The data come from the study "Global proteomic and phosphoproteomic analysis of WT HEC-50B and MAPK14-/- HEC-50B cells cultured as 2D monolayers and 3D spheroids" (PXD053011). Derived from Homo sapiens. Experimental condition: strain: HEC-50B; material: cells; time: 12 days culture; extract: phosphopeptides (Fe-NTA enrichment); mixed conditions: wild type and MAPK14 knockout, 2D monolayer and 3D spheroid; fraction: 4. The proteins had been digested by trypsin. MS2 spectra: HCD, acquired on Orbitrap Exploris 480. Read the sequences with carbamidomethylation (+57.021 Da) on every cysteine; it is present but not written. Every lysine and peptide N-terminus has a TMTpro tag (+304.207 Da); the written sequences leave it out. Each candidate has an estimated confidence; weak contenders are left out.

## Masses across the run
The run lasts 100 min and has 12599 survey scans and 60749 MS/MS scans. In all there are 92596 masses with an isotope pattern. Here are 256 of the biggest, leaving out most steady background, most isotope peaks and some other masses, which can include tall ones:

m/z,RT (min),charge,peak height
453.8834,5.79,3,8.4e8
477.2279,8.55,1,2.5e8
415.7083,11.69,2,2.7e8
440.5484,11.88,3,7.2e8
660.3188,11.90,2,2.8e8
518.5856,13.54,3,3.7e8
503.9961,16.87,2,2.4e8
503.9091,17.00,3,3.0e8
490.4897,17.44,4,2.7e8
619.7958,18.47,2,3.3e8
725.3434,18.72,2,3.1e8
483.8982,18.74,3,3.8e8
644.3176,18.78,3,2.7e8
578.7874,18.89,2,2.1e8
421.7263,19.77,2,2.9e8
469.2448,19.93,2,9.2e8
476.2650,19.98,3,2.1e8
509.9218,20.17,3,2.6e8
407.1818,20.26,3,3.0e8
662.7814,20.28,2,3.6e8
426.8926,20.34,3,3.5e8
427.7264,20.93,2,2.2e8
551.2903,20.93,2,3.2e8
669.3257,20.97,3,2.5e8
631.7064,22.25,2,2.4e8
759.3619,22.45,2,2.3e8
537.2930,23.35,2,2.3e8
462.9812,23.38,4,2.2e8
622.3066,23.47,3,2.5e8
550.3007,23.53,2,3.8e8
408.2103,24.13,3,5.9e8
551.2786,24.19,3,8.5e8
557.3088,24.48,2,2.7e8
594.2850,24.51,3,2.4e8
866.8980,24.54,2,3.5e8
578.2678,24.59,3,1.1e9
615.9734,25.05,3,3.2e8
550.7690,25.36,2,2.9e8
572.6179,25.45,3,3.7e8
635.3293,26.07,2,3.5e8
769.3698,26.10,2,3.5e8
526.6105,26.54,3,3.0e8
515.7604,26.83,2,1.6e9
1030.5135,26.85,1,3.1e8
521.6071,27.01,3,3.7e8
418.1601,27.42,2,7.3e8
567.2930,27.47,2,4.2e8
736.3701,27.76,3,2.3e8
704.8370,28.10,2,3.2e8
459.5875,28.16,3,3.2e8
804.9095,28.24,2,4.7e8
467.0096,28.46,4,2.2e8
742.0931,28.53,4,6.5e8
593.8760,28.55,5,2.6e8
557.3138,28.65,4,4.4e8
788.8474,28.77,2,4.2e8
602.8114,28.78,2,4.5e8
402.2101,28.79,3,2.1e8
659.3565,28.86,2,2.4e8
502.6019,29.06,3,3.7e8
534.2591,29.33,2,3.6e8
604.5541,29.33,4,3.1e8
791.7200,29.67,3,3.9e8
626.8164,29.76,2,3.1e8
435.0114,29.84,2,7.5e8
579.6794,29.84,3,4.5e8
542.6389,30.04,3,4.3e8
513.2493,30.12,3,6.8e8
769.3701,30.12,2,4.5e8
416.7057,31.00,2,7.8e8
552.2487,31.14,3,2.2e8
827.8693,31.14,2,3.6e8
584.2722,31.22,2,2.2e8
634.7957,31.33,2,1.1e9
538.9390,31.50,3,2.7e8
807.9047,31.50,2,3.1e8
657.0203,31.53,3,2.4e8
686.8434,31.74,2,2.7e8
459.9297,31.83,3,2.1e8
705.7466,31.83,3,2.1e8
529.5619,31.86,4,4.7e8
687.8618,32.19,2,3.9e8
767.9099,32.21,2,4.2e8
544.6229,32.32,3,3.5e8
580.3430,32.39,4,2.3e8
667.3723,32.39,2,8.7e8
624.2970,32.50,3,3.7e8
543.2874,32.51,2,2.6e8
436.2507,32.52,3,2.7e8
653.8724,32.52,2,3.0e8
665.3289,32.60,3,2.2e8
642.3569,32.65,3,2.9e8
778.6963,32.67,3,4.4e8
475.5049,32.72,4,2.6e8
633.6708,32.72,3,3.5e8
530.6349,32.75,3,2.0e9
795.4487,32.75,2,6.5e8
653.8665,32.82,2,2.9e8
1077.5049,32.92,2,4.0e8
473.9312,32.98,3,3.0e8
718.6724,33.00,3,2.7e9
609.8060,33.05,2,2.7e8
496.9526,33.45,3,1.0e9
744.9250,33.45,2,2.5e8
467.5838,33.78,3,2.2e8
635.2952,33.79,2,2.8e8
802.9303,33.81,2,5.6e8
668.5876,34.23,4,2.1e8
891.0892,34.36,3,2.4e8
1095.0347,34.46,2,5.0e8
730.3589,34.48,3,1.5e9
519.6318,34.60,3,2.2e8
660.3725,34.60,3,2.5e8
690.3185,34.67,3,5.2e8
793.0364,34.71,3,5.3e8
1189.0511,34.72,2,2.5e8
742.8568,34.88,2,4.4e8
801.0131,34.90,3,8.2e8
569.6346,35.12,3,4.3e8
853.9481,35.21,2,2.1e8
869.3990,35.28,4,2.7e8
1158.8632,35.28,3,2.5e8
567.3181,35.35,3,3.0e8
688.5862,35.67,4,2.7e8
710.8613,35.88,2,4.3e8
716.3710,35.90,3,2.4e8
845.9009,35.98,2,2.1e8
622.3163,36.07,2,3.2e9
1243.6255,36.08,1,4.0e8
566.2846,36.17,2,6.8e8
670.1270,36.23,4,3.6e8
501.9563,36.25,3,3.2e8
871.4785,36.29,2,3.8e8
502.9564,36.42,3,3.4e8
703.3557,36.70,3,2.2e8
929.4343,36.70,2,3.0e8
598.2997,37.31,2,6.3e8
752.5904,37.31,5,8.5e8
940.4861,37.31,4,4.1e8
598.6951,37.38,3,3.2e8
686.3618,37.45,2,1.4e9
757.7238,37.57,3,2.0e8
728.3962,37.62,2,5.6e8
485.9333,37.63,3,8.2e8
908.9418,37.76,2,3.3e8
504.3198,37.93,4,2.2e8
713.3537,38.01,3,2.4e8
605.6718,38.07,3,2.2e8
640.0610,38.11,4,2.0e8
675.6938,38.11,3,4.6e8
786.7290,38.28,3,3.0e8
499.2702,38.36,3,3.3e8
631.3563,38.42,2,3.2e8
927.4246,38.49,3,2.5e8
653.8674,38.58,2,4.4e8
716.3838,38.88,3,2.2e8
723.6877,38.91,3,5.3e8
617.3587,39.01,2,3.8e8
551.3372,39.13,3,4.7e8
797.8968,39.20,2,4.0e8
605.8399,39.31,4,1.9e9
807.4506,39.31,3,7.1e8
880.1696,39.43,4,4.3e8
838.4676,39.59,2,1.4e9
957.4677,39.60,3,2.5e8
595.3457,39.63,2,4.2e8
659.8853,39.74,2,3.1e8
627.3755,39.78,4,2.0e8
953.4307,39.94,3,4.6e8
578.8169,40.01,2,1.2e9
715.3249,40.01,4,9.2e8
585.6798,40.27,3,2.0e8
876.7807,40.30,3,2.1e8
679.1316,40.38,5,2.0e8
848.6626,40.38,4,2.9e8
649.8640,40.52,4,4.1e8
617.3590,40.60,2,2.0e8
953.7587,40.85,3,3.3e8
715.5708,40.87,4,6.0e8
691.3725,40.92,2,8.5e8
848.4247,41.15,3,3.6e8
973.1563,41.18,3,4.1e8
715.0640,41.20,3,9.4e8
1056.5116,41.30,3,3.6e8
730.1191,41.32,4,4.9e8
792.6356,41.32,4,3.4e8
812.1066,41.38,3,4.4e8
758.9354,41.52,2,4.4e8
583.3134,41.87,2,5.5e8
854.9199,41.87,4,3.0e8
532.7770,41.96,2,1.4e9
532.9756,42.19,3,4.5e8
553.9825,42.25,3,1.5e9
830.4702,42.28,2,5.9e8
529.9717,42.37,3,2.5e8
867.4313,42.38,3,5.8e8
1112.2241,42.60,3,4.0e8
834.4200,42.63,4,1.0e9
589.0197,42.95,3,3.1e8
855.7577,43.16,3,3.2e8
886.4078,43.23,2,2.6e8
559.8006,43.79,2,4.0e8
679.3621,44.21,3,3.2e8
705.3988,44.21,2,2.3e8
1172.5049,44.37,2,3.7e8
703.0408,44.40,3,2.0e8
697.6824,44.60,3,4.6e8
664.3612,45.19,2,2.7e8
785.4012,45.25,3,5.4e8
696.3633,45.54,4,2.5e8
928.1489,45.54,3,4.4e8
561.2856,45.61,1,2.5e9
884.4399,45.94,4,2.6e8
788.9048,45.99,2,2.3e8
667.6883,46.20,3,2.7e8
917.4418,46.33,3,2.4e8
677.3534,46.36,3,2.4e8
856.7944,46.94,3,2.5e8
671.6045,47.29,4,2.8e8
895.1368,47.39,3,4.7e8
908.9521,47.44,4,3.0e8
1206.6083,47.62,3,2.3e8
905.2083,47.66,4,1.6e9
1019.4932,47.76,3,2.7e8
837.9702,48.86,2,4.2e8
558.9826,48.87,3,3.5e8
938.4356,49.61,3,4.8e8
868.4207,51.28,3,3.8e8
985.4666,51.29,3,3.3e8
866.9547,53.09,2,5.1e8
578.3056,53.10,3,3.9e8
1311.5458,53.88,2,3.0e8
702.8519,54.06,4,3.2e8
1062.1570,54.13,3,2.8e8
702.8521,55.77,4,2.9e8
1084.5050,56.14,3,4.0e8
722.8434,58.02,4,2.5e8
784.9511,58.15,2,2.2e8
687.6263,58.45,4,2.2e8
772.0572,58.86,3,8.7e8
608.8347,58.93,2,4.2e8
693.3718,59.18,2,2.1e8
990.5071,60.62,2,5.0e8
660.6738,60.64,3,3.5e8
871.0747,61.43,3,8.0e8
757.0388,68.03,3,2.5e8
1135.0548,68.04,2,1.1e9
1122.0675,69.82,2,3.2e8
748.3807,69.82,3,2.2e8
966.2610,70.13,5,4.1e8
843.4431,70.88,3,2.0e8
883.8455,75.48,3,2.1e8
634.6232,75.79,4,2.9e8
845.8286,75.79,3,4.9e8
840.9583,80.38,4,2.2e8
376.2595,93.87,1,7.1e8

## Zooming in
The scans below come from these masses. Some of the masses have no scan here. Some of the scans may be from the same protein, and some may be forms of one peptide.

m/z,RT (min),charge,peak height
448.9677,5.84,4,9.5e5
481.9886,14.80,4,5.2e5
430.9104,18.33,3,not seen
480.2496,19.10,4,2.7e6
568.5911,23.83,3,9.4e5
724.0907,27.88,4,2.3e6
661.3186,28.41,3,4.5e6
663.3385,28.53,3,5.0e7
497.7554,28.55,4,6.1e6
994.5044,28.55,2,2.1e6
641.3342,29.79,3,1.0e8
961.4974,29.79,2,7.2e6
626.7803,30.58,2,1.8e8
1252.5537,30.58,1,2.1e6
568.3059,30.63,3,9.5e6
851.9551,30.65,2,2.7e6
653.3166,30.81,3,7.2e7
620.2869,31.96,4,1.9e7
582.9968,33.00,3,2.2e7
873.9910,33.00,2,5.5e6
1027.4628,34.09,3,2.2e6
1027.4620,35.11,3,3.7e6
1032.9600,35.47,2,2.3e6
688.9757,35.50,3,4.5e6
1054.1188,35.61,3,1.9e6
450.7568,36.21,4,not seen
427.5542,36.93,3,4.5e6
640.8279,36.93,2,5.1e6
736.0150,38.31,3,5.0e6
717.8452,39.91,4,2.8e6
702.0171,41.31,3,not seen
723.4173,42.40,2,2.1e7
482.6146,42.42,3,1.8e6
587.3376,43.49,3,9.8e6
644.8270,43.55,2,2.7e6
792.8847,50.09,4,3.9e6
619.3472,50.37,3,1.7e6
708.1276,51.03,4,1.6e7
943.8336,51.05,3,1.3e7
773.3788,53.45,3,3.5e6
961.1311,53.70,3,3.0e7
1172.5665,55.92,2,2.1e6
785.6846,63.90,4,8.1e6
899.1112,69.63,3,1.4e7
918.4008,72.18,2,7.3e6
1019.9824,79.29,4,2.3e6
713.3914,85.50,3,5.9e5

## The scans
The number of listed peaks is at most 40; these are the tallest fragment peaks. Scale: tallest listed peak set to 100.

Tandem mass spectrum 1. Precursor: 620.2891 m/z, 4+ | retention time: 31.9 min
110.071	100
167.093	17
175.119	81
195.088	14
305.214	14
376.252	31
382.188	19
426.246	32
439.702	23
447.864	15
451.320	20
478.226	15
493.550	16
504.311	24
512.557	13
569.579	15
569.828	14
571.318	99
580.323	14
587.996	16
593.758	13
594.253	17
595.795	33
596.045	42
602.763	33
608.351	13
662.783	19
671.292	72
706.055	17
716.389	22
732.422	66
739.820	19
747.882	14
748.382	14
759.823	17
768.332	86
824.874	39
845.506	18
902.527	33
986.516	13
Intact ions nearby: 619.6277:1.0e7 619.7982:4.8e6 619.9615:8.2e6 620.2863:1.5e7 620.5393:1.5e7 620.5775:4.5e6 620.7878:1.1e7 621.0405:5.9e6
Best match: AQDIIGHHQS[+79.9663]EDRETSDR 98%
Source protein: Zinc finger CCCH domain-containing protein 13 (ZC3H13, Q5T200)
Fragment matches: 110.07 (imm(H)), 167.09 (int. GH-CO), 175.12 (y1), 195.09 (int. GH), 305.21 (whole tag), 376.25 (b1), 382.19 (y6^2), 439.70 (y7^2), 478.23 (y4), 504.31 (b2), 595.80 (parent-H3PO4^4), 596.05 (parent-H3PO4^4 isotope), 602.76 (y10-H3PO4^2), 671.29 (y11-H3PO4^2), 732.42 (b4), 739.82 (y12-H3PO4^2), 768.33 (y13-H3PO4^2), 824.87 (y14-H3PO4^2), 845.51 (b5), 902.53 (b6)

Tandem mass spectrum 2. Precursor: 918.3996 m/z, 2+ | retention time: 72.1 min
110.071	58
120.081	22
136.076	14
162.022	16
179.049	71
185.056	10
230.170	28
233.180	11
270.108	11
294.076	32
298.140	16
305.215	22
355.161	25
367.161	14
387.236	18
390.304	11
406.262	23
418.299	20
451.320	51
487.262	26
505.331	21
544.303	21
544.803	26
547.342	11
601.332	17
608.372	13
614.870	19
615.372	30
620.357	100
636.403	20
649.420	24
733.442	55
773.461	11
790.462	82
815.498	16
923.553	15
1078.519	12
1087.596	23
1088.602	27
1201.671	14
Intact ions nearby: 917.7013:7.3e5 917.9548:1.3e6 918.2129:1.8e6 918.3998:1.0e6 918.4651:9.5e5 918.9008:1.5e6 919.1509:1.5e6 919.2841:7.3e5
Best match: TVDLGIS[+79.9663]DLEDDC 99%
Source protein: ATP-dependent RNA helicase DDX55 (DDX55, Q8NHQ9)
Fragment matches: 179.05 (y1), 294.08 (y2), 305.22 (whole tag), 406.26 (b1), 505.33 (b2), 620.36 (b3), 733.44 (b4), 790.46 (b5), 1087.60 (b8-H3PO4), 1088.60 (b8-H3PO4 isotope)

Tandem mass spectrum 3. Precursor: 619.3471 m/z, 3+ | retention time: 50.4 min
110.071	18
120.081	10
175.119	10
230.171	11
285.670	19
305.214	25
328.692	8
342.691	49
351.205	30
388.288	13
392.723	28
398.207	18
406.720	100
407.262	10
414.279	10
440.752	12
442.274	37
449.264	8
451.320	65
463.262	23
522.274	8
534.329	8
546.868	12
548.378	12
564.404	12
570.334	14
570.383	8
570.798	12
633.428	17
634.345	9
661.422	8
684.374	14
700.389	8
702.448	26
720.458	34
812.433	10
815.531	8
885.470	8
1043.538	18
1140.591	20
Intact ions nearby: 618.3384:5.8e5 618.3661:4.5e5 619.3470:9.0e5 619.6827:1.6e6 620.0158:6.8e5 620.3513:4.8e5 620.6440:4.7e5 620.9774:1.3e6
Best match: HQNQLLSS[+79.9663]LK 80% or HQNQLLS[+79.9663]SLK 15%
The peaks do not settle the modification site.
Source protein: mRNA decay activator protein ZFP36L1 (ZFP36L1, Q07352)
Fragment matches, assuming the first: 110.07 (imm(H)), 285.67 (b2^2), 305.21 (whole tag), 342.69 (b3^2), 398.21 (b4-NH3^2), 406.72 (b4^2), 414.28 (a1), 442.27 (b1), 451.32 (y1), 463.26 (b5^2), 564.40 (y2), 570.33 (b2), 633.43 (y3-H3PO4), 684.37 (b3), 720.46 (y4-H3PO4), 812.43 (b4)

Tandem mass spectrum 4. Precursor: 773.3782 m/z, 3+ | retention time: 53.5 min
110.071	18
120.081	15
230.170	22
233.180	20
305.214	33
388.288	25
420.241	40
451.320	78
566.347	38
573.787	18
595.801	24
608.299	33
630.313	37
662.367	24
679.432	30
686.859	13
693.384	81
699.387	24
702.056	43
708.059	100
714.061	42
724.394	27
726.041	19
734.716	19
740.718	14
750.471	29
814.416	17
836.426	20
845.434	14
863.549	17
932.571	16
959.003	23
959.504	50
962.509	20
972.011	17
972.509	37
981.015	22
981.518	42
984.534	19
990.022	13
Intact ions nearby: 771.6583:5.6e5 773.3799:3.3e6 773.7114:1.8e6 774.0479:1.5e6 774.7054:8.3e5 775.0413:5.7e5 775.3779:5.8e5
Best match: DLES[+79.9663]TSRDS[+79.9663]LALDK 55% or DLEST[+79.9663]SRDS[+79.9663]LALDK 20% or DLESTS[+79.9663]RDS[+79.9663]LALDK 15%
The peaks do not settle the modification site.
Source protein: Zinc finger CCCH domain-containing protein 13 (ZC3H13, Q5T200)
Fragment matches, assuming the first: 305.21 (whole tag), 420.24 (b1), 451.32 (y1), 566.35 (y2), 595.80 (b8-H3PO4^2), 662.37 (b3), 679.43 (y3), 740.72 (parent-H3PO4^3), 750.47 (y4), 863.55 (y5), 932.57 (y6-H3PO4)

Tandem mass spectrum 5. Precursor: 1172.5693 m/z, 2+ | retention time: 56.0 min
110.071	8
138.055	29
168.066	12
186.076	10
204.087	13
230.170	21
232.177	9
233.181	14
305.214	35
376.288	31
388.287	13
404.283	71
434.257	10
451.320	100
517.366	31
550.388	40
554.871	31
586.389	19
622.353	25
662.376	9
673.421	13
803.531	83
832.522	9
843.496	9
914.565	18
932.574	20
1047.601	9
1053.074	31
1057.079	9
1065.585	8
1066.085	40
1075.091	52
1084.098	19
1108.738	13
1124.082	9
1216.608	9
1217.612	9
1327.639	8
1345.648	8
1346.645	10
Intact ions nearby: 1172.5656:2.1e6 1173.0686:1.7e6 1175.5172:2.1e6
Best match: VLS[+79.9663]STS[+79.9663]EEDEPGVVK 45% or VLS[+79.9663]ST[+79.9663]SEEDEPGVVK 20% or VLSS[+79.9663]TS[+79.9663]EEDEPGVVK 15% or VLSS[+79.9663]T[+79.9663]SEEDEPGVVK 10%
The peaks do not settle the modification site.
Source protein: Nuclear receptor coactivator 7 (NCOA7, Q8NI08)
Fragment matches, assuming the first: 305.21 (whole tag), 376.29 (a1), 404.28 (b1), 451.32 (y1), 517.37 (b2), 550.39 (y2), 586.39 (b3-H3PO4), 673.42 (b4-H3PO4), 803.53 (y5), 914.57 (y6-H2O), 932.57 (y6), 1047.60 (y7)

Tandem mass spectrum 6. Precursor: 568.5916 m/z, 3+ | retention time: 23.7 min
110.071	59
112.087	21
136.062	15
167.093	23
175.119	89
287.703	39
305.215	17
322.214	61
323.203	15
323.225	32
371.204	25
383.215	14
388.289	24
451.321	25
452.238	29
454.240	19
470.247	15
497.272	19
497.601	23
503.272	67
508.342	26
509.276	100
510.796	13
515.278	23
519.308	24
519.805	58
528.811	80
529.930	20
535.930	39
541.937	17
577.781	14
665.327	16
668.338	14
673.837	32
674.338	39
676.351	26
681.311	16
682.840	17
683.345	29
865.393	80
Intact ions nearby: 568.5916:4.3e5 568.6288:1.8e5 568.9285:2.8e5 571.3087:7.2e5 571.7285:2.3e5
Best match: LRS[+79.9663]PSNDS[+79.9663]AHR 90% or LRS[+79.9663]PS[+79.9663]NDSAHR 5%
The peaks do not settle the modification site.
Source protein: Zinc finger CCCH domain-containing protein 13 (ZC3H13, Q5T200)
Fragment matches, assuming the first: 110.07 (imm(H)), 112.09 (imm(R-NH3)), 175.12 (y1), 287.70 (b2^2), 305.22 (whole tag), 322.21 (b3-H3PO4^2), 371.20 (b3^2), 383.22 (y3), 452.24 (y4-H3PO4), 454.24 (b5-H2O^2), 535.93 (parent-H3PO4^3), 577.78 (b7^2), 681.31 (y6-H3PO4), 865.39 (y8-H3PO4)

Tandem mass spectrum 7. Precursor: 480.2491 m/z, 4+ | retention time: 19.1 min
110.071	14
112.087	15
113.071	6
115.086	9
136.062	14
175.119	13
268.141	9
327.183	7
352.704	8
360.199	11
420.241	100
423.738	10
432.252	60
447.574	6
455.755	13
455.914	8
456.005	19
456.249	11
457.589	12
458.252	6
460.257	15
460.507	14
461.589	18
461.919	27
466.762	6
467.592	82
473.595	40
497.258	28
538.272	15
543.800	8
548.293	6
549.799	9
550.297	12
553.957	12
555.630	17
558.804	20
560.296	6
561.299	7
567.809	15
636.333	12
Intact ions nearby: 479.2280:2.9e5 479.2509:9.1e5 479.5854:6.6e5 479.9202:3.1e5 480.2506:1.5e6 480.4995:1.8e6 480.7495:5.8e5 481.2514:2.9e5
Best match: DQRPSS[+79.9663]PIRHQGR 95%
Source protein: Zinc finger CCCH domain-containing protein 13 (ZC3H13, Q5T200)
Fragment matches: 110.07 (imm(H)), 112.09 (imm(R-NH3)), 175.12 (y1), 327.18 (y5^2), 352.70 (b3^2), 360.20 (y3), 420.24 (b1), 423.74 (y7-NH3^2), 432.25 (y7^2), 455.76 (parent-H3PO4^4), 456.01 (parent-H3PO4^4 isotope), 466.76 (y8-H3PO4^2), 497.26 (y4), 558.80 (y10-H3PO4^2), 636.33 (y5-NH3)

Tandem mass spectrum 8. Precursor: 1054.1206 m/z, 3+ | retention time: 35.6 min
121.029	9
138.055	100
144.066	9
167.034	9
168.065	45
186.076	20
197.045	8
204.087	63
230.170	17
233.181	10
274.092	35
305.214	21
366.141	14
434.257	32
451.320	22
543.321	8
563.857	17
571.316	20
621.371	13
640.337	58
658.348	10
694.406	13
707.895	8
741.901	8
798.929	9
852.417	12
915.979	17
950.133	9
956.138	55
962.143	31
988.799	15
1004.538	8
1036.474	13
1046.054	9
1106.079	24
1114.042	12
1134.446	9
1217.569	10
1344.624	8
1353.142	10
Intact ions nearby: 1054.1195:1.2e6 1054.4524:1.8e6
Best match: EHS[+79.9663]PDS[+79.9663]DAYNS[+79.9663]GDDKNEK 95%
Source protein: Zinc finger CCCH domain-containing protein 13 (ZC3H13, Q5T200)
Fragment matches: 305.21 (whole tag), 434.26 (b1), 451.32 (y1), 543.32 (a2), 563.86 (y4^2), 571.32 (b2), 621.37 (y5^2), 640.34 (b3-H3PO4), 694.41 (y3), 741.90 (y8-H3PO4^2), 798.93 (y9-H3PO4^2), 852.42 (b5-H3PO4), 915.98 (y11-H3PO4^2), 1134.45 (b7-H3PO4)

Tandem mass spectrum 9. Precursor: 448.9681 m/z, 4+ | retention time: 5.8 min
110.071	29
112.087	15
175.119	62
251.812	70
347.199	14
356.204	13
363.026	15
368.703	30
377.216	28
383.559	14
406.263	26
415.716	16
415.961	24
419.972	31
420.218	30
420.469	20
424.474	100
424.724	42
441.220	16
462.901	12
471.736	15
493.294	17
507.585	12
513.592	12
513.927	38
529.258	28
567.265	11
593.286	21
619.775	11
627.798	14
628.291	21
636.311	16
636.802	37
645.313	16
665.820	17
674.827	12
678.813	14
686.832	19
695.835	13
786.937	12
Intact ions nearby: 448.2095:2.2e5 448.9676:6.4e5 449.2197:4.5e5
Best match: TSQS[+79.9663]HDRRHER 40%
Source protein: Zinc finger CCCH domain-containing protein 13 (ZC3H13, Q5T200), if the peptide is right
Fragment matches: 110.07 (imm(H)), 112.09 (imm(R-NH3)), 175.12 (y1), 251.81 (y5^3), 368.70 (y5-NH3^2), 377.22 (y5^2), 406.26 (b1), 424.47 (parent-H3PO4^4), 424.72 (parent-H3PO4^4 isotope), 441.22 (y3), 471.74 (b6-H3PO4^2), 493.29 (b2), 645.31 (y10-H3PO4^2)

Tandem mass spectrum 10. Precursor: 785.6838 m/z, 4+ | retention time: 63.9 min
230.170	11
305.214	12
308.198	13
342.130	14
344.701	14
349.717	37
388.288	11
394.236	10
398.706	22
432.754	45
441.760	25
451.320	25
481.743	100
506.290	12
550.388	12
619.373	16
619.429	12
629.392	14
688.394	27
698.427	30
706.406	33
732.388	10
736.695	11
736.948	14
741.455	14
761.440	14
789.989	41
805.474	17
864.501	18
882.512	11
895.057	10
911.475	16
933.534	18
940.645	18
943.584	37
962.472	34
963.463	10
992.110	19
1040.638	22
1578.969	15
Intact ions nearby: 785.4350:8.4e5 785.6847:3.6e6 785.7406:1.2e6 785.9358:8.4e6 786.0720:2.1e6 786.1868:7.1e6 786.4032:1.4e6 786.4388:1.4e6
Best match: GPRT[+79.9663]PS[+79.9663]PPPPIPEDIALGKK 99%
Source protein: Zinc finger CCCH domain-containing protein 13 (ZC3H13, Q5T200)
Fragment matches: 305.21 (whole tag), 308.20 (b3^2), 342.13 (int. PED), 349.72 (b4-H3PO4^2), 398.71 (b4^2), 451.32 (y1), 481.74 (b6-H3PO4^2), 619.43 (y6^2), 629.39 (y12^3), 698.43 (b4-H3PO4), 732.39 (b11-H3PO4^2), 789.99 (y9^2), 895.06 (y11^2), 940.65 (y3), 943.58 (y12^2), 962.47 (b6-H3PO4), 992.11 (y13^2), 1040.64 (y14^2), 1578.97 (y9)

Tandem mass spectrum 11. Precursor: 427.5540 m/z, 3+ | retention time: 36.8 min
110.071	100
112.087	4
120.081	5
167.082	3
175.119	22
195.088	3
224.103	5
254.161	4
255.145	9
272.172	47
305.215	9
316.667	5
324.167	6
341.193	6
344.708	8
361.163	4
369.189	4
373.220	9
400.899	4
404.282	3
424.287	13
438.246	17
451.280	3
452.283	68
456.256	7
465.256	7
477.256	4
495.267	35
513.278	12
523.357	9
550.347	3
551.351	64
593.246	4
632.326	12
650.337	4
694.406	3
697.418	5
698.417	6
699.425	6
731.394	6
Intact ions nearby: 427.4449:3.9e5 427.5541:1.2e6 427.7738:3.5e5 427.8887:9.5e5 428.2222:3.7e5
Best match: FVHGPS[+79.9663]PR 99%
Source protein: Zinc finger CCCH domain-containing protein 13 (ZC3H13, Q5T200)
Fragment matches: 110.07 (imm(H)), 112.09 (imm(R-NH3)), 120.08 (imm(F)), 175.12 (y1), 195.09 (int. HG), 254.16 (y2-H2O), 255.15 (y2-NH3), 272.17 (y2), 305.22 (whole tag), 316.67 (y6-H3PO4^2), 341.19 (y3-H3PO4), 344.71 (b3^2), 373.22 (b4^2), 424.29 (a1), 438.25 (y4-H3PO4), 452.28 (b1), 456.26 (b6-H3PO4^2), 495.27 (y5-H3PO4), 523.36 (a2), 551.35 (b2), 593.25 (y5), 632.33 (y6-H3PO4), 731.39 (y7-H3PO4)

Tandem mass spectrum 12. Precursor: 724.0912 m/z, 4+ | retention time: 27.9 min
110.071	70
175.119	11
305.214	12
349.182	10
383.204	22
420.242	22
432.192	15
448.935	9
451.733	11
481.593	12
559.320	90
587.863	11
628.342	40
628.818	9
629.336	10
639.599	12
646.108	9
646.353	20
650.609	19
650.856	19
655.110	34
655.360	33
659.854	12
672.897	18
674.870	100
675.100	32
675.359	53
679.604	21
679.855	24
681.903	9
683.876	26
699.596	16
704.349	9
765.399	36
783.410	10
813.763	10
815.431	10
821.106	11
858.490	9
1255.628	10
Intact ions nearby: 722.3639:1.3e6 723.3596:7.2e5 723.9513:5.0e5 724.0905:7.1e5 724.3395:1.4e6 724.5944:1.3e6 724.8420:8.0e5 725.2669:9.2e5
Best match: DKPRS[+79.9663]TS[+79.9663]PAGQHHS[+79.9663]PISSR 75% or DKPRST[+79.9663]S[+79.9663]PAGQHHS[+79.9663]PISSR 10% or DKPRS[+79.9663]T[+79.9663]SPAGQHHS[+79.9663]PISSR 10%
The peaks do not settle the modification site.
Source protein: Zinc finger CCCH domain-containing protein 13 (ZC3H13, Q5T200)
Fragment matches, assuming the first: 110.07 (imm(H)), 175.12 (y1), 305.21 (whole tag), 349.18 (y3), 383.20 (y7-H3PO4^2), 420.24 (b1), 432.19 (y7^2), 451.73 (y8-H3PO4^2), 559.32 (y5), 587.86 (b5-H3PO4^2), 628.34 (y6-H3PO4), 699.60 (parent-H3PO4^4), 765.40 (y7-H3PO4), 1255.63 (y12-H3PO4)

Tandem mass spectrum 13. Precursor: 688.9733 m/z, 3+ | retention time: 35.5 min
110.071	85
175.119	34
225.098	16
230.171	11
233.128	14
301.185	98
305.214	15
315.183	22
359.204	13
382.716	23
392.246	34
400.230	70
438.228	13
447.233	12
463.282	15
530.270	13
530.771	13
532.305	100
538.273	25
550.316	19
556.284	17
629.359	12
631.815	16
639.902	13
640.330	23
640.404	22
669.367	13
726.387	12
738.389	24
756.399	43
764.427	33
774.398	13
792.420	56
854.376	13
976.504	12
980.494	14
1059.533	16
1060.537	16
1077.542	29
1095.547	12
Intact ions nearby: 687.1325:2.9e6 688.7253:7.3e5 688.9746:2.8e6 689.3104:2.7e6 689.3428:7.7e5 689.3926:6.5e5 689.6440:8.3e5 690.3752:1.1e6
Best match: SAS[+79.9663]PYPSHSLSS[+79.9663]PQR 90% or SAS[+79.9663]PYPSHSLS[+79.9663]SPQR 10%
The peaks do not settle the modification site.
Source protein: Zinc finger CCCH domain-containing protein 13 (ZC3H13, Q5T200)
Fragment matches, assuming the first: 110.07 (imm(H)), 175.12 (y1), 225.10 (int. SH), 305.21 (whole tag), 392.25 (b1), 400.23 (y3), 447.23 (y8-H3PO4^2), 463.28 (b2), 532.31 (b3-H3PO4), 556.28 (y5-H3PO4), 629.36 (b4-H3PO4), 669.37 (y6-H3PO4), 756.40 (y7-H3PO4), 792.42 (b5-H3PO4), 854.38 (y7), 976.50 (b7-H3PO4), 980.49 (y9-H3PO4), 1077.54 (y10-H3PO4)

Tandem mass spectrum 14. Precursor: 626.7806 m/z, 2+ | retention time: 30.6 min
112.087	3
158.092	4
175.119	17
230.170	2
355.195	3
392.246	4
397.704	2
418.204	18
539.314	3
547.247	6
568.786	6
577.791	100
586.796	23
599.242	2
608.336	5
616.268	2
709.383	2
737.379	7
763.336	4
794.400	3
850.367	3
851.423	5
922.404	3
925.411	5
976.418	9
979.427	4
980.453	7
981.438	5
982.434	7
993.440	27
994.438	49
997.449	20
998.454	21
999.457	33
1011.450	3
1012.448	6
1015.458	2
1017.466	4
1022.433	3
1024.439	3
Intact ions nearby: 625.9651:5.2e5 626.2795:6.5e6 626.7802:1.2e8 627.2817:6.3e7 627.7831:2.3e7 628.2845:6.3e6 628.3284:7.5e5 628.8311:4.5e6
Best match: SFS[+79.9663]EGGER 99%
Source protein: mRNA decay activator protein ZFP36L1 (ZFP36L1, Q07352)
Fragment matches: 112.09 (imm(R-NH3)), 158.09 (y1-NH3), 175.12 (y1), 392.25 (b1), 418.20 (y4), 539.31 (b2), 547.25 (y5), 577.79 (parent-H3PO4^2), 608.34 (b3-H3PO4), 616.27 (y6-H3PO4), 737.38 (b4-H3PO4), 763.34 (y7-H3PO4), 794.40 (b5-H3PO4), 851.42 (b6-H3PO4)

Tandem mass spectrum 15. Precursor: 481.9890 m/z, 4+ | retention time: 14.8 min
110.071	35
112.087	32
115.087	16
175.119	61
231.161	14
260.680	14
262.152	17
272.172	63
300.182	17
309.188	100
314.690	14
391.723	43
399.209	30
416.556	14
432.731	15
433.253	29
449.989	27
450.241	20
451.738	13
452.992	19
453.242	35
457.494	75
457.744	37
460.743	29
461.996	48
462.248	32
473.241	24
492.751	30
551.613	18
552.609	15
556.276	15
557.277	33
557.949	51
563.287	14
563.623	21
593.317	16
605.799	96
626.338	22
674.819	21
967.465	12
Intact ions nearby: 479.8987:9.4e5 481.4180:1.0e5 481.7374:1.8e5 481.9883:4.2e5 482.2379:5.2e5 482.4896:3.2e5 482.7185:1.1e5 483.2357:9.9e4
Best match: RSS[+79.9663]PESDRQVHSR 90% or RS[+79.9663]SPESDRQVHSR 5%
The peaks do not settle the modification site.
Source protein: Zinc finger CCCH domain-containing protein 13 (ZC3H13, Q5T200)
Fragment matches, assuming the first: 110.07 (imm(H)), 112.09 (imm(R-NH3)), 175.12 (y1), 231.16 (b1^2), 262.15 (y2), 309.19 (b3-H3PO4^2), 391.72 (y6^2), 399.21 (y3), 457.49 (parent-H3PO4^4), 457.74 (parent-H3PO4^4 isotope), 492.75 (y8^2), 557.28 (y9^2), 605.80 (y10^2), 626.34 (y5), 967.47 (y8-NH3)

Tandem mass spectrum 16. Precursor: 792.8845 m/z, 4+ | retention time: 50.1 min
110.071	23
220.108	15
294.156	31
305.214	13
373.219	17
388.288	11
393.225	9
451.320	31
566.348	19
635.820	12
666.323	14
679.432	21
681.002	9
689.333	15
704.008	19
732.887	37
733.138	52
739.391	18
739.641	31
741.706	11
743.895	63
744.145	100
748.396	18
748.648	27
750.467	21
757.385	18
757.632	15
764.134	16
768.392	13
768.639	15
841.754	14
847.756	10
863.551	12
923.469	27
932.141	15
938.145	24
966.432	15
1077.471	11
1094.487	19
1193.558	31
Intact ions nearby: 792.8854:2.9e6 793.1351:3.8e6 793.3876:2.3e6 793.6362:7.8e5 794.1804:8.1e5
Best match: LEGEHERDLES[+79.9663]TSRDS[+79.9663]LALDK 25% or LEGEHERDLESTS[+79.9663]RDS[+79.9663]LALDK 20% or LEGEHERDLES[+79.9663]TS[+79.9663]RDSLALDK 15% or LEGEHERDLEST[+79.9663]SRDS[+79.9663]LALDK 10%
The peaks do not settle the modification site.
Source protein: Zinc finger CCCH domain-containing protein 13 (ZC3H13, Q5T200), if the peptide is right
Fragment matches, assuming the first: 110.07 (imm(H)), 305.21 (whole tag), 451.32 (y1), 566.35 (y2), 635.82 (b8^2), 679.43 (y3), 750.47 (y4), 768.39 (parent-H3PO4^4), 768.64 (parent-H3PO4^4 isotope), 863.55 (y5)

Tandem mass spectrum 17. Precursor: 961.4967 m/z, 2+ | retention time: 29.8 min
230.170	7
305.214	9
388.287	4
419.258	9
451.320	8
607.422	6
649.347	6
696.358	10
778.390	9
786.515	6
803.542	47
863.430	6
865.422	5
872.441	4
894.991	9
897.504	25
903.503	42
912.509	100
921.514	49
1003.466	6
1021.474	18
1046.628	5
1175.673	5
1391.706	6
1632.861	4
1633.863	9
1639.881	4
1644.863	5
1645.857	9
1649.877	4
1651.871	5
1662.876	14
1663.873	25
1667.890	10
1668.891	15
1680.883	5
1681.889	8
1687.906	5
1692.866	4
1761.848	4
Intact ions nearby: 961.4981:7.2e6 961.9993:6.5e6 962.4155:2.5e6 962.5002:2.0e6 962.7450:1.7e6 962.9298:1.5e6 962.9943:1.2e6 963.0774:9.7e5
Best match: NTEESSS[+79.9663]PVRK 90% or NTEESS[+79.9663]SPVRK 5%
The peaks do not settle the modification site.
Source protein: Zinc finger CCCH domain-containing protein 13 (ZC3H13, Q5T200)
Fragment matches, assuming the first: 305.21 (whole tag), 419.26 (b1), 451.32 (y1), 607.42 (y2), 649.35 (b3), 778.39 (b4), 786.52 (y4-NH3), 803.54 (y4), 865.42 (b5), 912.51 (parent-H3PO4^2), 1021.47 (b7-H3PO4), 1046.63 (y7-H3PO4), 1175.67 (y8-H3PO4)

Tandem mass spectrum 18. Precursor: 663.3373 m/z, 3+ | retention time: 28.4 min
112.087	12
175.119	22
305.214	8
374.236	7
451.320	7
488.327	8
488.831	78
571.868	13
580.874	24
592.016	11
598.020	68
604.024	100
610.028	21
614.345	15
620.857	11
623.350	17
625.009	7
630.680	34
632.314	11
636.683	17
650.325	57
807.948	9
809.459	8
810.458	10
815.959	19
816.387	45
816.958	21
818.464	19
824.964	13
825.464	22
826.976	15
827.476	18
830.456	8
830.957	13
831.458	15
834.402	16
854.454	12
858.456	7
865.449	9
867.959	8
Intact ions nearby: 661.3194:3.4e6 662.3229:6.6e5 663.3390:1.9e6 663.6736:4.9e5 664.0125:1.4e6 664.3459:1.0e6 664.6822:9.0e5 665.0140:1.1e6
Best match: KRT[+79.9663]PS[+79.9663]PSYQR 90%
Source protein: Zinc finger CCCH domain-containing protein 13 (ZC3H13, Q5T200)
Fragment matches: 112.09 (imm(R-NH3)), 175.12 (y1), 305.21 (whole tag), 488.83 (b3-H3PO4^2), 620.86 (b5-H3PO4^2), 630.68 (parent-H3PO4^3), 632.31 (y5-H2O), 650.33 (y5), 816.39 (y7-H3PO4), 834.40 (b8-H2O^2), 858.46 (b9-H3PO4^2)

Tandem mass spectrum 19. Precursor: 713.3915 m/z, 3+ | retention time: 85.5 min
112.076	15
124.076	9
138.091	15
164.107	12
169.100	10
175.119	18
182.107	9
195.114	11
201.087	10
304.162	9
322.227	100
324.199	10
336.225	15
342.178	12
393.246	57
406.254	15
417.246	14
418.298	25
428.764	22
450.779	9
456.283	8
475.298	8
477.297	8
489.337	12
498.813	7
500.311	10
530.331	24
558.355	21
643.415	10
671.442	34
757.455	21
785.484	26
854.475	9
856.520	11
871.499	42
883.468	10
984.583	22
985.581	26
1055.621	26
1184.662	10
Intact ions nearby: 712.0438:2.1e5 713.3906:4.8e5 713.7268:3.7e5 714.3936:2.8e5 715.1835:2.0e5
Best match: LAS[+79.9663]LNAEALNNLLLER 99%
Source protein: Bromo adjacent homology domain-containing 1 protein (BAHD1, Q8TBE0)
Fragment matches: 175.12 (y1), 201.09 (int. AE), 304.16 (y2), 342.18 (int. LNN), 417.25 (y3), 418.30 (b1), 489.34 (b2), 530.33 (y4), 558.36 (b3-H3PO4), 643.42 (y5), 671.44 (b4-H3PO4), 757.46 (y6), 785.48 (b5-H3PO4), 854.48 (y7-NH3), 856.52 (b6-H3PO4), 871.50 (y7), 883.47 (b5), 984.58 (y8), 985.58 (y8 isotope), 1055.62 (y9), 1184.66 (y10)

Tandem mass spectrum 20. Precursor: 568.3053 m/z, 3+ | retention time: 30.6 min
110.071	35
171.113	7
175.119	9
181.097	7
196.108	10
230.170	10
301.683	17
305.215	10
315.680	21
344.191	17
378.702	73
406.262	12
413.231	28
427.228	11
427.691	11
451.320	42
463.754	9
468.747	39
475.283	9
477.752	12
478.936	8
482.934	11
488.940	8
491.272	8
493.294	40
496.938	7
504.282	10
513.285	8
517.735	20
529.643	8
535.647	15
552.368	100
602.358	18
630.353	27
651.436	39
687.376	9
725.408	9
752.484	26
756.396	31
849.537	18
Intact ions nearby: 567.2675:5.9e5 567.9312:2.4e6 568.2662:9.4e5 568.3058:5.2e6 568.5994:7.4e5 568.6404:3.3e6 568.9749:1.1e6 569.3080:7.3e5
Best match: TSHGS[+79.9663]PTVTK 99%
Source protein: Nuclear receptor coactivator 7 (NCOA7, Q8NI08)
Fragment matches: 110.07 (imm(H)), 305.22 (whole tag), 315.68 (b3^2), 344.19 (b4^2), 378.70 (b5-H3PO4^2), 406.26 (b1), 427.23 (b6-H3PO4^2), 427.69 (b5^2), 451.32 (y1), 475.28 (b2-H2O), 477.75 (b7-H3PO4^2), 493.29 (b2), 517.74 (b7-H2O^2), 535.65 (parent-H3PO4^3), 552.37 (y2), 602.36 (a3), 630.35 (b3), 651.44 (y3), 687.38 (b4), 752.48 (y4), 756.40 (b5-H3PO4), 849.54 (y5)

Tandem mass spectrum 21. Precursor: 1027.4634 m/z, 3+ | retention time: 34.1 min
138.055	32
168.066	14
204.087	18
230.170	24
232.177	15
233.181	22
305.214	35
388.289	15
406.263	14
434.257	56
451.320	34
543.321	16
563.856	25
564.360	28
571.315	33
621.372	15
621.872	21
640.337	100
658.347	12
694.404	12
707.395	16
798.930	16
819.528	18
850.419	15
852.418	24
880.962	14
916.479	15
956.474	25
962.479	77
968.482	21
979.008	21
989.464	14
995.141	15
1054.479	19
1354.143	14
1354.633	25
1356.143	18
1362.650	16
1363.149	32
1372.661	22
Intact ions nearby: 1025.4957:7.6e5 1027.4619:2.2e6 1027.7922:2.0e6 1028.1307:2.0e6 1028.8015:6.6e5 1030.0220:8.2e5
Compared with scan 8, this peptide measures about 79.97 Da lighter. The peaks in common include scan 8's b1, b2, y1, y3, y4^2 and y5^2.
Best match: EHSPDS[+79.9663]DAYNS[+79.9663]GDDKNEK 60% or EHS[+79.9663]PDSDAYNS[+79.9663]GDDKNEK 25% or EHSPDS[+79.9663]DAY[+79.9663]NSGDDKNEK 5%
The peaks do not settle the modification site.
Source protein: Zinc finger CCCH domain-containing protein 13 (ZC3H13, Q5T200)
Fragment matches, assuming the first: 305.21 (whole tag), 406.26 (a1), 434.26 (b1), 451.32 (y1), 543.32 (a2), 563.86 (y4^2), 564.36 (y4^2 isotope), 571.32 (b2), 621.37 (y5^2), 621.87 (y5^2 isotope), 640.34 (b3-H2O), 658.35 (b3), 694.40 (y3), 707.40 (y7^2), 798.93 (y9-H3PO4^2), 852.42 (b5-H2O), 1054.48 (b7-H3PO4)

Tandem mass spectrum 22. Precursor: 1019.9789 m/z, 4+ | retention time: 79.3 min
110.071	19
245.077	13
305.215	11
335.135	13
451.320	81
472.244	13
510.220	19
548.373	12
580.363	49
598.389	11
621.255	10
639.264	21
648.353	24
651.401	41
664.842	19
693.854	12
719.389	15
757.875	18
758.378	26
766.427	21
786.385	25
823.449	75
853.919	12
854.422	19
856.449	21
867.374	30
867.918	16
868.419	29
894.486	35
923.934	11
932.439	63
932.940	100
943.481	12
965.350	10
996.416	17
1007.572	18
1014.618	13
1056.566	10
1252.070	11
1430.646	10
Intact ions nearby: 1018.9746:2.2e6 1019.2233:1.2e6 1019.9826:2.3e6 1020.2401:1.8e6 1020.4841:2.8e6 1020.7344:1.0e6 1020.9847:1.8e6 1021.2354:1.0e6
Best match: LDDAHSLGSGAGEGYEPIS[+79.9663]DDELDEILAGDAEK 99%
Source protein: Zinc finger CCCH domain-containing protein 13 (ZC3H13, Q5T200)
Fragment matches: 110.07 (imm(H)), 245.08 (int. DE), 305.22 (whole tag), 451.32 (y1), 472.24 (b6^2), 580.36 (y2), 648.35 (b3), 651.40 (y3), 664.84 (b11^2), 719.39 (b4), 757.88 (b13^2), 758.38 (b13^2 isotope), 766.43 (y4), 786.39 (b14^2), 823.45 (y5), 856.45 (b5), 867.92 (b15^2), 868.42 (b15^2 isotope), 894.49 (y6), 932.44 (b16^2), 932.94 (b16^2 isotope), 943.48 (b6), 1007.57 (y7), 1056.57 (b7), 1430.65 (y24-NH3^2)

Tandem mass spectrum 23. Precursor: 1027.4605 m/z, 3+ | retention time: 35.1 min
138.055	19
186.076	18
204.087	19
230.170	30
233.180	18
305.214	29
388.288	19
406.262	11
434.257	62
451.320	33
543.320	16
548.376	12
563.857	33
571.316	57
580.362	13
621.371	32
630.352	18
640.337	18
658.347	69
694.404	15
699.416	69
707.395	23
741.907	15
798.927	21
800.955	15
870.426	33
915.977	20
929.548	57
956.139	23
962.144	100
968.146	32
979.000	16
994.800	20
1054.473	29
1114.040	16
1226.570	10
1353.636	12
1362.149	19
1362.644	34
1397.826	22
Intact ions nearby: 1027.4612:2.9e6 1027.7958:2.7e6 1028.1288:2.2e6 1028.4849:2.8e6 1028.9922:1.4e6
Against scan 8, the neutral mass is about 79.98 Da lighter. Recurring here: scan 8's b1, b2, y1, y3, y4^2 and y5^2.
Best match: EHSPDS[+79.9663]DAYNS[+79.9663]GDDKNEK 98%
Source protein: Zinc finger CCCH domain-containing protein 13 (ZC3H13, Q5T200)
Fragment matches: 305.21 (whole tag), 406.26 (a1), 434.26 (b1), 451.32 (y1), 543.32 (a2), 563.86 (y4^2), 571.32 (b2), 580.36 (y2), 621.37 (y5^2), 630.35 (a3), 640.34 (b3-H2O), 658.35 (b3), 694.40 (y3), 707.40 (y7^2), 741.91 (y8-H3PO4^2), 798.93 (y9-H3PO4^2), 870.43 (b5), 915.98 (y11-H3PO4^2), 994.80 (parent-H3PO4^3), 1054.47 (b7-H3PO4)

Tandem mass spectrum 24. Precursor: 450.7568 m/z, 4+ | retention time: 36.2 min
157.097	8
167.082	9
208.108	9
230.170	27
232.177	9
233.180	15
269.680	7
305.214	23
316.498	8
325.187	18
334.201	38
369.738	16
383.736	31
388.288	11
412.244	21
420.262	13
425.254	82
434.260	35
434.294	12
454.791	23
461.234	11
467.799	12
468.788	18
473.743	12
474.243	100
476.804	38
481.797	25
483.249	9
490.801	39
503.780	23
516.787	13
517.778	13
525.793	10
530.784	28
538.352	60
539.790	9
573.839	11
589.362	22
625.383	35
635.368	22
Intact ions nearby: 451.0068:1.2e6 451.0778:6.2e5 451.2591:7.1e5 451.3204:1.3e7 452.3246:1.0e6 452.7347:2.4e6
Best match: RHS[+79.9663]VTLPSSK 99%
Source protein: mRNA decay activator protein ZFP36L1 (ZFP36L1, Q07352)
Fragment matches: 269.68 (y2^2), 305.21 (whole tag), 334.20 (b3-H3PO4^2), 383.74 (b4-H3PO4^2), 434.26 (b5-H3PO4^2), 434.29 (y1-NH3), 468.79 (y6^2), 474.24 (b5-H2O^2), 483.25 (b5^2), 490.80 (b6-H3PO4^2), 530.78 (b6-H2O^2), 538.35 (y2), 539.79 (b6^2), 625.38 (y3)

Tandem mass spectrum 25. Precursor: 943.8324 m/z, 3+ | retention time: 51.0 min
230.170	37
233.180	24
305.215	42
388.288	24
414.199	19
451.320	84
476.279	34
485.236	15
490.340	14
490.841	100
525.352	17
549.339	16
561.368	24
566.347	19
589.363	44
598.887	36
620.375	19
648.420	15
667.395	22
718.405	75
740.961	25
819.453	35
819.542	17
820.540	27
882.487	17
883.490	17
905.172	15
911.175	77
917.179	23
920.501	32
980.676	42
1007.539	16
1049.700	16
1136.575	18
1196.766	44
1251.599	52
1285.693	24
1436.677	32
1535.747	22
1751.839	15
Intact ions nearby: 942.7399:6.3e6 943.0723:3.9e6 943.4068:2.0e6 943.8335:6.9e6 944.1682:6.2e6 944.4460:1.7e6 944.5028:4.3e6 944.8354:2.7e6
Best match: GNIETTSEDGQVFS[+79.9663]PKK 99%
Source protein: Zinc finger CCCH domain-containing protein 13 (ZC3H13, Q5T200)
Fragment matches: 305.22 (whole tag), 451.32 (y1), 476.28 (b2), 490.84 (y3^2), 525.35 (y4-H3PO4^2), 561.37 (a3), 589.36 (b3), 598.89 (y5-H3PO4^2), 648.42 (y6-H3PO4^2), 718.41 (b4), 740.96 (y8-H3PO4^2), 819.45 (b5), 911.18 (parent-H3PO4^3), 920.50 (b6), 980.68 (y3), 1007.54 (b7), 1049.70 (y4-H3PO4), 1136.58 (b8), 1196.77 (y5-H3PO4), 1251.60 (b9), 1436.68 (b11), 1535.75 (b12), 1751.84 (b14-H3PO4)

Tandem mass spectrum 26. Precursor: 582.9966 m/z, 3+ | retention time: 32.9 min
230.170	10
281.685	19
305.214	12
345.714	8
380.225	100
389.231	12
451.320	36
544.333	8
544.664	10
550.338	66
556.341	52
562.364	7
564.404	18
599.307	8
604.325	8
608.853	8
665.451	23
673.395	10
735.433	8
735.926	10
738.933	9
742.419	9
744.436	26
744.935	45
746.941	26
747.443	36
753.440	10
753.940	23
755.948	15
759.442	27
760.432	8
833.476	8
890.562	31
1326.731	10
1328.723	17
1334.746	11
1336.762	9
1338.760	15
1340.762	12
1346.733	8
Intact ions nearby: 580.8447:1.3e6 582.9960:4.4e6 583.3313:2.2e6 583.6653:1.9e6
Best match: TRQS[+79.9663]PQTLK 99%
Source protein: Serine/threonine-protein kinase VRK3 (VRK3, Q8IV63)
Fragment matches: 281.69 (b2^2), 305.21 (whole tag), 345.71 (b3^2), 380.23 (b4-H3PO4^2), 451.32 (y1), 550.34 (parent-H3PO4^3), 562.36 (b2), 564.40 (y2), 665.45 (y3), 673.40 (b3-NH3), 759.44 (b4-H3PO4), 890.56 (y5)

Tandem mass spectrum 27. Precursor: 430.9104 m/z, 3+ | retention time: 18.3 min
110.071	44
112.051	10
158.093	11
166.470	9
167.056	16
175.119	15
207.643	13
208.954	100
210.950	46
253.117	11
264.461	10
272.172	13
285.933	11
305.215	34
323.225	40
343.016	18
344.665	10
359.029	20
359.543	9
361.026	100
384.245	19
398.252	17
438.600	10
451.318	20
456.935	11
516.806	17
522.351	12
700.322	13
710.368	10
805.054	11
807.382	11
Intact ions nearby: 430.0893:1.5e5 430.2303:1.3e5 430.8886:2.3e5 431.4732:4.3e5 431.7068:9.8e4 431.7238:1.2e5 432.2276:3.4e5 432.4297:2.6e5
Best match: none found

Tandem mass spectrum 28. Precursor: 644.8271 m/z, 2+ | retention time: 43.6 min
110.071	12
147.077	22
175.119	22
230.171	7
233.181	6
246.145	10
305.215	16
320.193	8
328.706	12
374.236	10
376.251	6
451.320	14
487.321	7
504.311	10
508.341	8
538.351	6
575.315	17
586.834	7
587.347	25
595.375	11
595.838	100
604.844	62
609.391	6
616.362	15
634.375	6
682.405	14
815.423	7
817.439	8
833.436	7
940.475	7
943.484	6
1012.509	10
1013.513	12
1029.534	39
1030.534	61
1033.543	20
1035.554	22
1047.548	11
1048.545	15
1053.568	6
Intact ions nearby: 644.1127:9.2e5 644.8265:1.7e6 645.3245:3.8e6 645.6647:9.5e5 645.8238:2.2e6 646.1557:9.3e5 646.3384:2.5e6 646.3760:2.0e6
Best match: S[+79.9663]LEITGER 99%
Source protein: Zinc finger CCCH domain-containing protein 13 (ZC3H13, Q5T200)
Fragment matches: 175.12 (y1), 305.22 (whole tag), 487.32 (b2-H3PO4), 575.32 (y5), 595.84 (parent-H3PO4^2), 616.36 (b3-H3PO4), 817.44 (y7)

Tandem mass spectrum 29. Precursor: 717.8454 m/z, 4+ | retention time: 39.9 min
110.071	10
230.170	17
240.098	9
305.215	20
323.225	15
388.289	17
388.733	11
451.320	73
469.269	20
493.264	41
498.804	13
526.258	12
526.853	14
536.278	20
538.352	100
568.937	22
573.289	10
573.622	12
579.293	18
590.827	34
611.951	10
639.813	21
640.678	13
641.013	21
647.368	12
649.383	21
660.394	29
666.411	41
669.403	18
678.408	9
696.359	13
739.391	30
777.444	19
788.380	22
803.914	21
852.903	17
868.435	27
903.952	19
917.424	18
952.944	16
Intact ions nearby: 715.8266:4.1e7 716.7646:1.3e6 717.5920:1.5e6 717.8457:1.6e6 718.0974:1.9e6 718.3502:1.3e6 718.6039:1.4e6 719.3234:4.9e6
Best match: SKGDS[+79.9663]DIS[+79.9663]DEEAAQQSK via the M+1 peak 85% or S[+79.9663]KGDSDIS[+79.9663]DEEAAQQSK via the M+1 peak 15%
The peaks do not settle the modification site.
Source protein: Zinc finger CCCH domain-containing protein 13 (ZC3H13, Q5T200)
Fragment matches, assuming the first: 305.22 (whole tag), 388.73 (y4-H2O^2), 451.32 (y1), 498.80 (b4^2), 538.35 (y2), 573.29 (b5-H2O^2), 590.83 (b6-H3PO4^2), 639.81 (b6^2), 647.37 (b7-H3PO4^2), 649.38 (y3-NH3), 666.41 (y3), 696.36 (b7^2), 777.44 (y4-NH3), 788.38 (b9-H3PO4^2), 917.42 (b11-H3PO4^2), 952.94 (b12-H3PO4^2)

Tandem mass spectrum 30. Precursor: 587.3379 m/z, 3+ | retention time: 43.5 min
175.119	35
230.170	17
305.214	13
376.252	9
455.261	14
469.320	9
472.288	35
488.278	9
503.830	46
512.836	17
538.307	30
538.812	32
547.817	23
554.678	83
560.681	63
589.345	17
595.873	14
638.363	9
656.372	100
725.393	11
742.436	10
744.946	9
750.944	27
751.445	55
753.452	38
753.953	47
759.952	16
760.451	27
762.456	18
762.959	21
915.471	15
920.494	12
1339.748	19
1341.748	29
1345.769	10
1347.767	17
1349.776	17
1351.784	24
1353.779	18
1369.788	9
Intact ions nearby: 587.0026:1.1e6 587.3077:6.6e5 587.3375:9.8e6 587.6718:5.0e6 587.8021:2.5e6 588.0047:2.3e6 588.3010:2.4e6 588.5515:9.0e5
Best match: SKLS[+79.9663]PSPSLR 90%
Source protein: Zinc finger CCCH domain-containing protein 13 (ZC3H13, Q5T200)
Fragment matches: 175.12 (y1), 305.21 (whole tag), 455.26 (y4-NH3), 469.32 (b3^2), 472.29 (y4), 503.83 (b4-H3PO4^2), 554.68 (parent-H3PO4^3), 595.87 (b6-H3PO4^2), 638.36 (y6-H2O), 656.37 (y6), 725.39 (y7-H3PO4)

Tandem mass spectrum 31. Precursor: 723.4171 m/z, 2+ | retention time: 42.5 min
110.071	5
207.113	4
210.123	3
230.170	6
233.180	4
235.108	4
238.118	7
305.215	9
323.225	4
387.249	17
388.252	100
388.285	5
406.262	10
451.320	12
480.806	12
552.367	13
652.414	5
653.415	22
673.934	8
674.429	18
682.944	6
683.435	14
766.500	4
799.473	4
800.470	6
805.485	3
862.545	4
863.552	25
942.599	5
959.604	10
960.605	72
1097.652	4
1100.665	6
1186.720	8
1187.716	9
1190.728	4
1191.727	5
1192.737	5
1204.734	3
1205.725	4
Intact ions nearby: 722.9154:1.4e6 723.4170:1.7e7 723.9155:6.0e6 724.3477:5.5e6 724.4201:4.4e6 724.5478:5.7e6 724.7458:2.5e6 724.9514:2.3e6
Best match: T[+79.9663]PPITTK 99%
Source protein: Zinc finger CCCH domain-containing protein 13 (ZC3H13, Q5T200)
Fragment matches: 305.22 (whole tag), 451.32 (y1), 480.81 (y6^2), 552.37 (y2), 653.42 (y3), 674.43 (parent-H3PO4^2), 766.50 (y4), 863.55 (y5), 942.60 (y6-H2O), 960.61 (y6)

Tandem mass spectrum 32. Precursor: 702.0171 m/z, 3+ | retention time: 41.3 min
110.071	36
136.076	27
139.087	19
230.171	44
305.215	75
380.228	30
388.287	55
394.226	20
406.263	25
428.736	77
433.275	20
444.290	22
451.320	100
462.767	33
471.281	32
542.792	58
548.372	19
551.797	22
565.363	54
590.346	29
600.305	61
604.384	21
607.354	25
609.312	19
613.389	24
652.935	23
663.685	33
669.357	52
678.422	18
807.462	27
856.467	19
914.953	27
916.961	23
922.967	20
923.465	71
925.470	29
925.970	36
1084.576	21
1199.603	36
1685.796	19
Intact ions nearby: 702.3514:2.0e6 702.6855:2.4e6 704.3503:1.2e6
Best match: RYYS[+79.9663]IDDNQNK 99%
Source protein: Nuclear receptor coactivator 7 (NCOA7, Q8NI08)
Fragment matches: 136.08 (imm(Y)), 305.22 (whole tag), 394.23 (b3^2), 428.74 (b4-H3PO4^2), 451.32 (y1), 542.79 (b6-H3PO4^2), 565.36 (y2), 600.31 (b7-H3PO4^2), 607.35 (b2-NH3), 669.36 (parent-H3PO4^3), 807.46 (y4), 856.47 (b4-H3PO4), 1084.58 (b6-H3PO4), 1199.60 (b7-H3PO4)

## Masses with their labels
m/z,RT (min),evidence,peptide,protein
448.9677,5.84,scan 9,TSQS[+79.9663]HDRRHER (only a guess),"ZC3H13, if the peptide is right"
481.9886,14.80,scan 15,RSS[+79.9663]PESDRQVHSR (site uncertain),ZC3H13
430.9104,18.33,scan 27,unlabelled,-
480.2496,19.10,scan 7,DQRPSS[+79.9663]PIRHQGR,ZC3H13
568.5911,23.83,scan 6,LRS[+79.9663]PSNDS[+79.9663]AHR (site uncertain),ZC3H13
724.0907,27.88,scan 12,DKPRS[+79.9663]TS[+79.9663]PAGQHHS[+79.9663]PISSR (site uncertain),ZC3H13
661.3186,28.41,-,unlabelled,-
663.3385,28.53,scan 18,KRT[+79.9663]PS[+79.9663]PSYQR,ZC3H13
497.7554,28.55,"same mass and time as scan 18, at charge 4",KRT[+79.9663]PS[+79.9663]PSYQR,ZC3H13
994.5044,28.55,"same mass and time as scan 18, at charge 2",KRT[+79.9663]PS[+79.9663]PSYQR,ZC3H13
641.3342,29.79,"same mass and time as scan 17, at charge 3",NTEESSS[+79.9663]PVRK (site uncertain),ZC3H13
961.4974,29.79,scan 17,NTEESSS[+79.9663]PVRK (site uncertain),ZC3H13
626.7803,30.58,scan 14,SFS[+79.9663]EGGER,ZFP36L1
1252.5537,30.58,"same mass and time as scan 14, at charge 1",SFS[+79.9663]EGGER,ZFP36L1
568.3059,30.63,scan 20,TSHGS[+79.9663]PTVTK,NCOA7
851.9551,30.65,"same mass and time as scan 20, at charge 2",TSHGS[+79.9663]PTVTK,NCOA7
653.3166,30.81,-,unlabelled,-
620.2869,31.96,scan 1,AQDIIGHHQS[+79.9663]EDRETSDR,ZC3H13
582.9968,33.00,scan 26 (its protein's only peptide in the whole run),TRQS[+79.9663]PQTLK,VRK3 (rests on one peptide)
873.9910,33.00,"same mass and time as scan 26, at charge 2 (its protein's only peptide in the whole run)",TRQS[+79.9663]PQTLK,VRK3 (rests on one peptide)
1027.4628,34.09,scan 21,EHSPDS[+79.9663]DAYNS[+79.9663]GDDKNEK (site uncertain),ZC3H13
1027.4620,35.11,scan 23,EHSPDS[+79.9663]DAYNS[+79.9663]GDDKNEK,ZC3H13
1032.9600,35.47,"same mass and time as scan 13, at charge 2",SAS[+79.9663]PYPSHSLSS[+79.9663]PQR (site uncertain),ZC3H13
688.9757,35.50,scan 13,SAS[+79.9663]PYPSHSLSS[+79.9663]PQR (site uncertain),ZC3H13
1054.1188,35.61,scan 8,EHS[+79.9663]PDS[+79.9663]DAYNS[+79.9663]GDDKNEK,ZC3H13
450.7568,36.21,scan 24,RHS[+79.9663]VTLPSSK,ZFP36L1
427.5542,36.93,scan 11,FVHGPS[+79.9663]PR,ZC3H13
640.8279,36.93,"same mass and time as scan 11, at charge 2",FVHGPS[+79.9663]PR,ZC3H13
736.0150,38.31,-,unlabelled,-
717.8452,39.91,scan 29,SKGDS[+79.9663]DIS[+79.9663]DEEAAQQSK via the M+1 peak (site uncertain),ZC3H13
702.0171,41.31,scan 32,RYYS[+79.9663]IDDNQNK,NCOA7
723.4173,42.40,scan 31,T[+79.9663]PPITTK,ZC3H13
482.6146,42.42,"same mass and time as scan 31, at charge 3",T[+79.9663]PPITTK,ZC3H13
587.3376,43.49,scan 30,SKLS[+79.9663]PSPSLR,ZC3H13
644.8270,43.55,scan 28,S[+79.9663]LEITGER,ZC3H13
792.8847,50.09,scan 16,LEGEHERDLES[+79.9663]TSRDS[+79.9663]LALDK (only a guess),"ZC3H13, if the peptide is right"
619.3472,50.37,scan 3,HQNQLLSS[+79.9663]LK (site uncertain),ZFP36L1
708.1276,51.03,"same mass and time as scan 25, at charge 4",GNIETTSEDGQVFS[+79.9663]PKK,ZC3H13
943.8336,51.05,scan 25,GNIETTSEDGQVFS[+79.9663]PKK,ZC3H13
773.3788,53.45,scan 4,DLES[+79.9663]TSRDS[+79.9663]LALDK (site uncertain),ZC3H13
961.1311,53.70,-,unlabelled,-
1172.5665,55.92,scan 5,VLS[+79.9663]STS[+79.9663]EEDEPGVVK (site uncertain),NCOA7
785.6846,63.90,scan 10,GPRT[+79.9663]PS[+79.9663]PPPPIPEDIALGKK,ZC3H13
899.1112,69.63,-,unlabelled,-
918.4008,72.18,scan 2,TVDLGIS[+79.9663]DLEDDC,DDX55
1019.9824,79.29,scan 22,LDDAHSLGSGAGEGYEPIS[+79.9663]DDELDEILAGDAEK,ZC3H13
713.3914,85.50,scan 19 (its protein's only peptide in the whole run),LAS[+79.9663]LNAEALNNLLLER,BAHD1 (rests on one peptide)

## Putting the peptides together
- Scans 1, 4, 6, 7, 8, 10, 11, 12, 13, 15, 17, 18, 21, 22, 23, 25, 28, 29, 30 and 31: 18 peptides of Zinc finger CCCH domain-containing protein 13 (ZC3H13, Q5T200). These scans cover residues 59-66, 104-114, 204-213, 260-279, 312-330, 352-361, 370-384, 638-650, 843-860, 934-951, 980-996, 1010-1026, 1033-1039, 1206-1216, 1240-1247, 1277-1289, 1401-1414 and 1447-1479 of its 1668 residues. Scans 9 and 16 may belong here too.
- Scans 3, 14 and 24: 3 peptides of mRNA decay activator protein ZFP36L1 (ZFP36L1, Q07352). These scans cover residues 52-61, 63-72 and 90-97 of its 338 residues.
- Scans 5, 20 and 32: 3 peptides of Nuclear receptor coactivator 7 (NCOA7, Q8NI08). These scans cover residues 86-96, 206-220 and 380-389 of its 942 residues.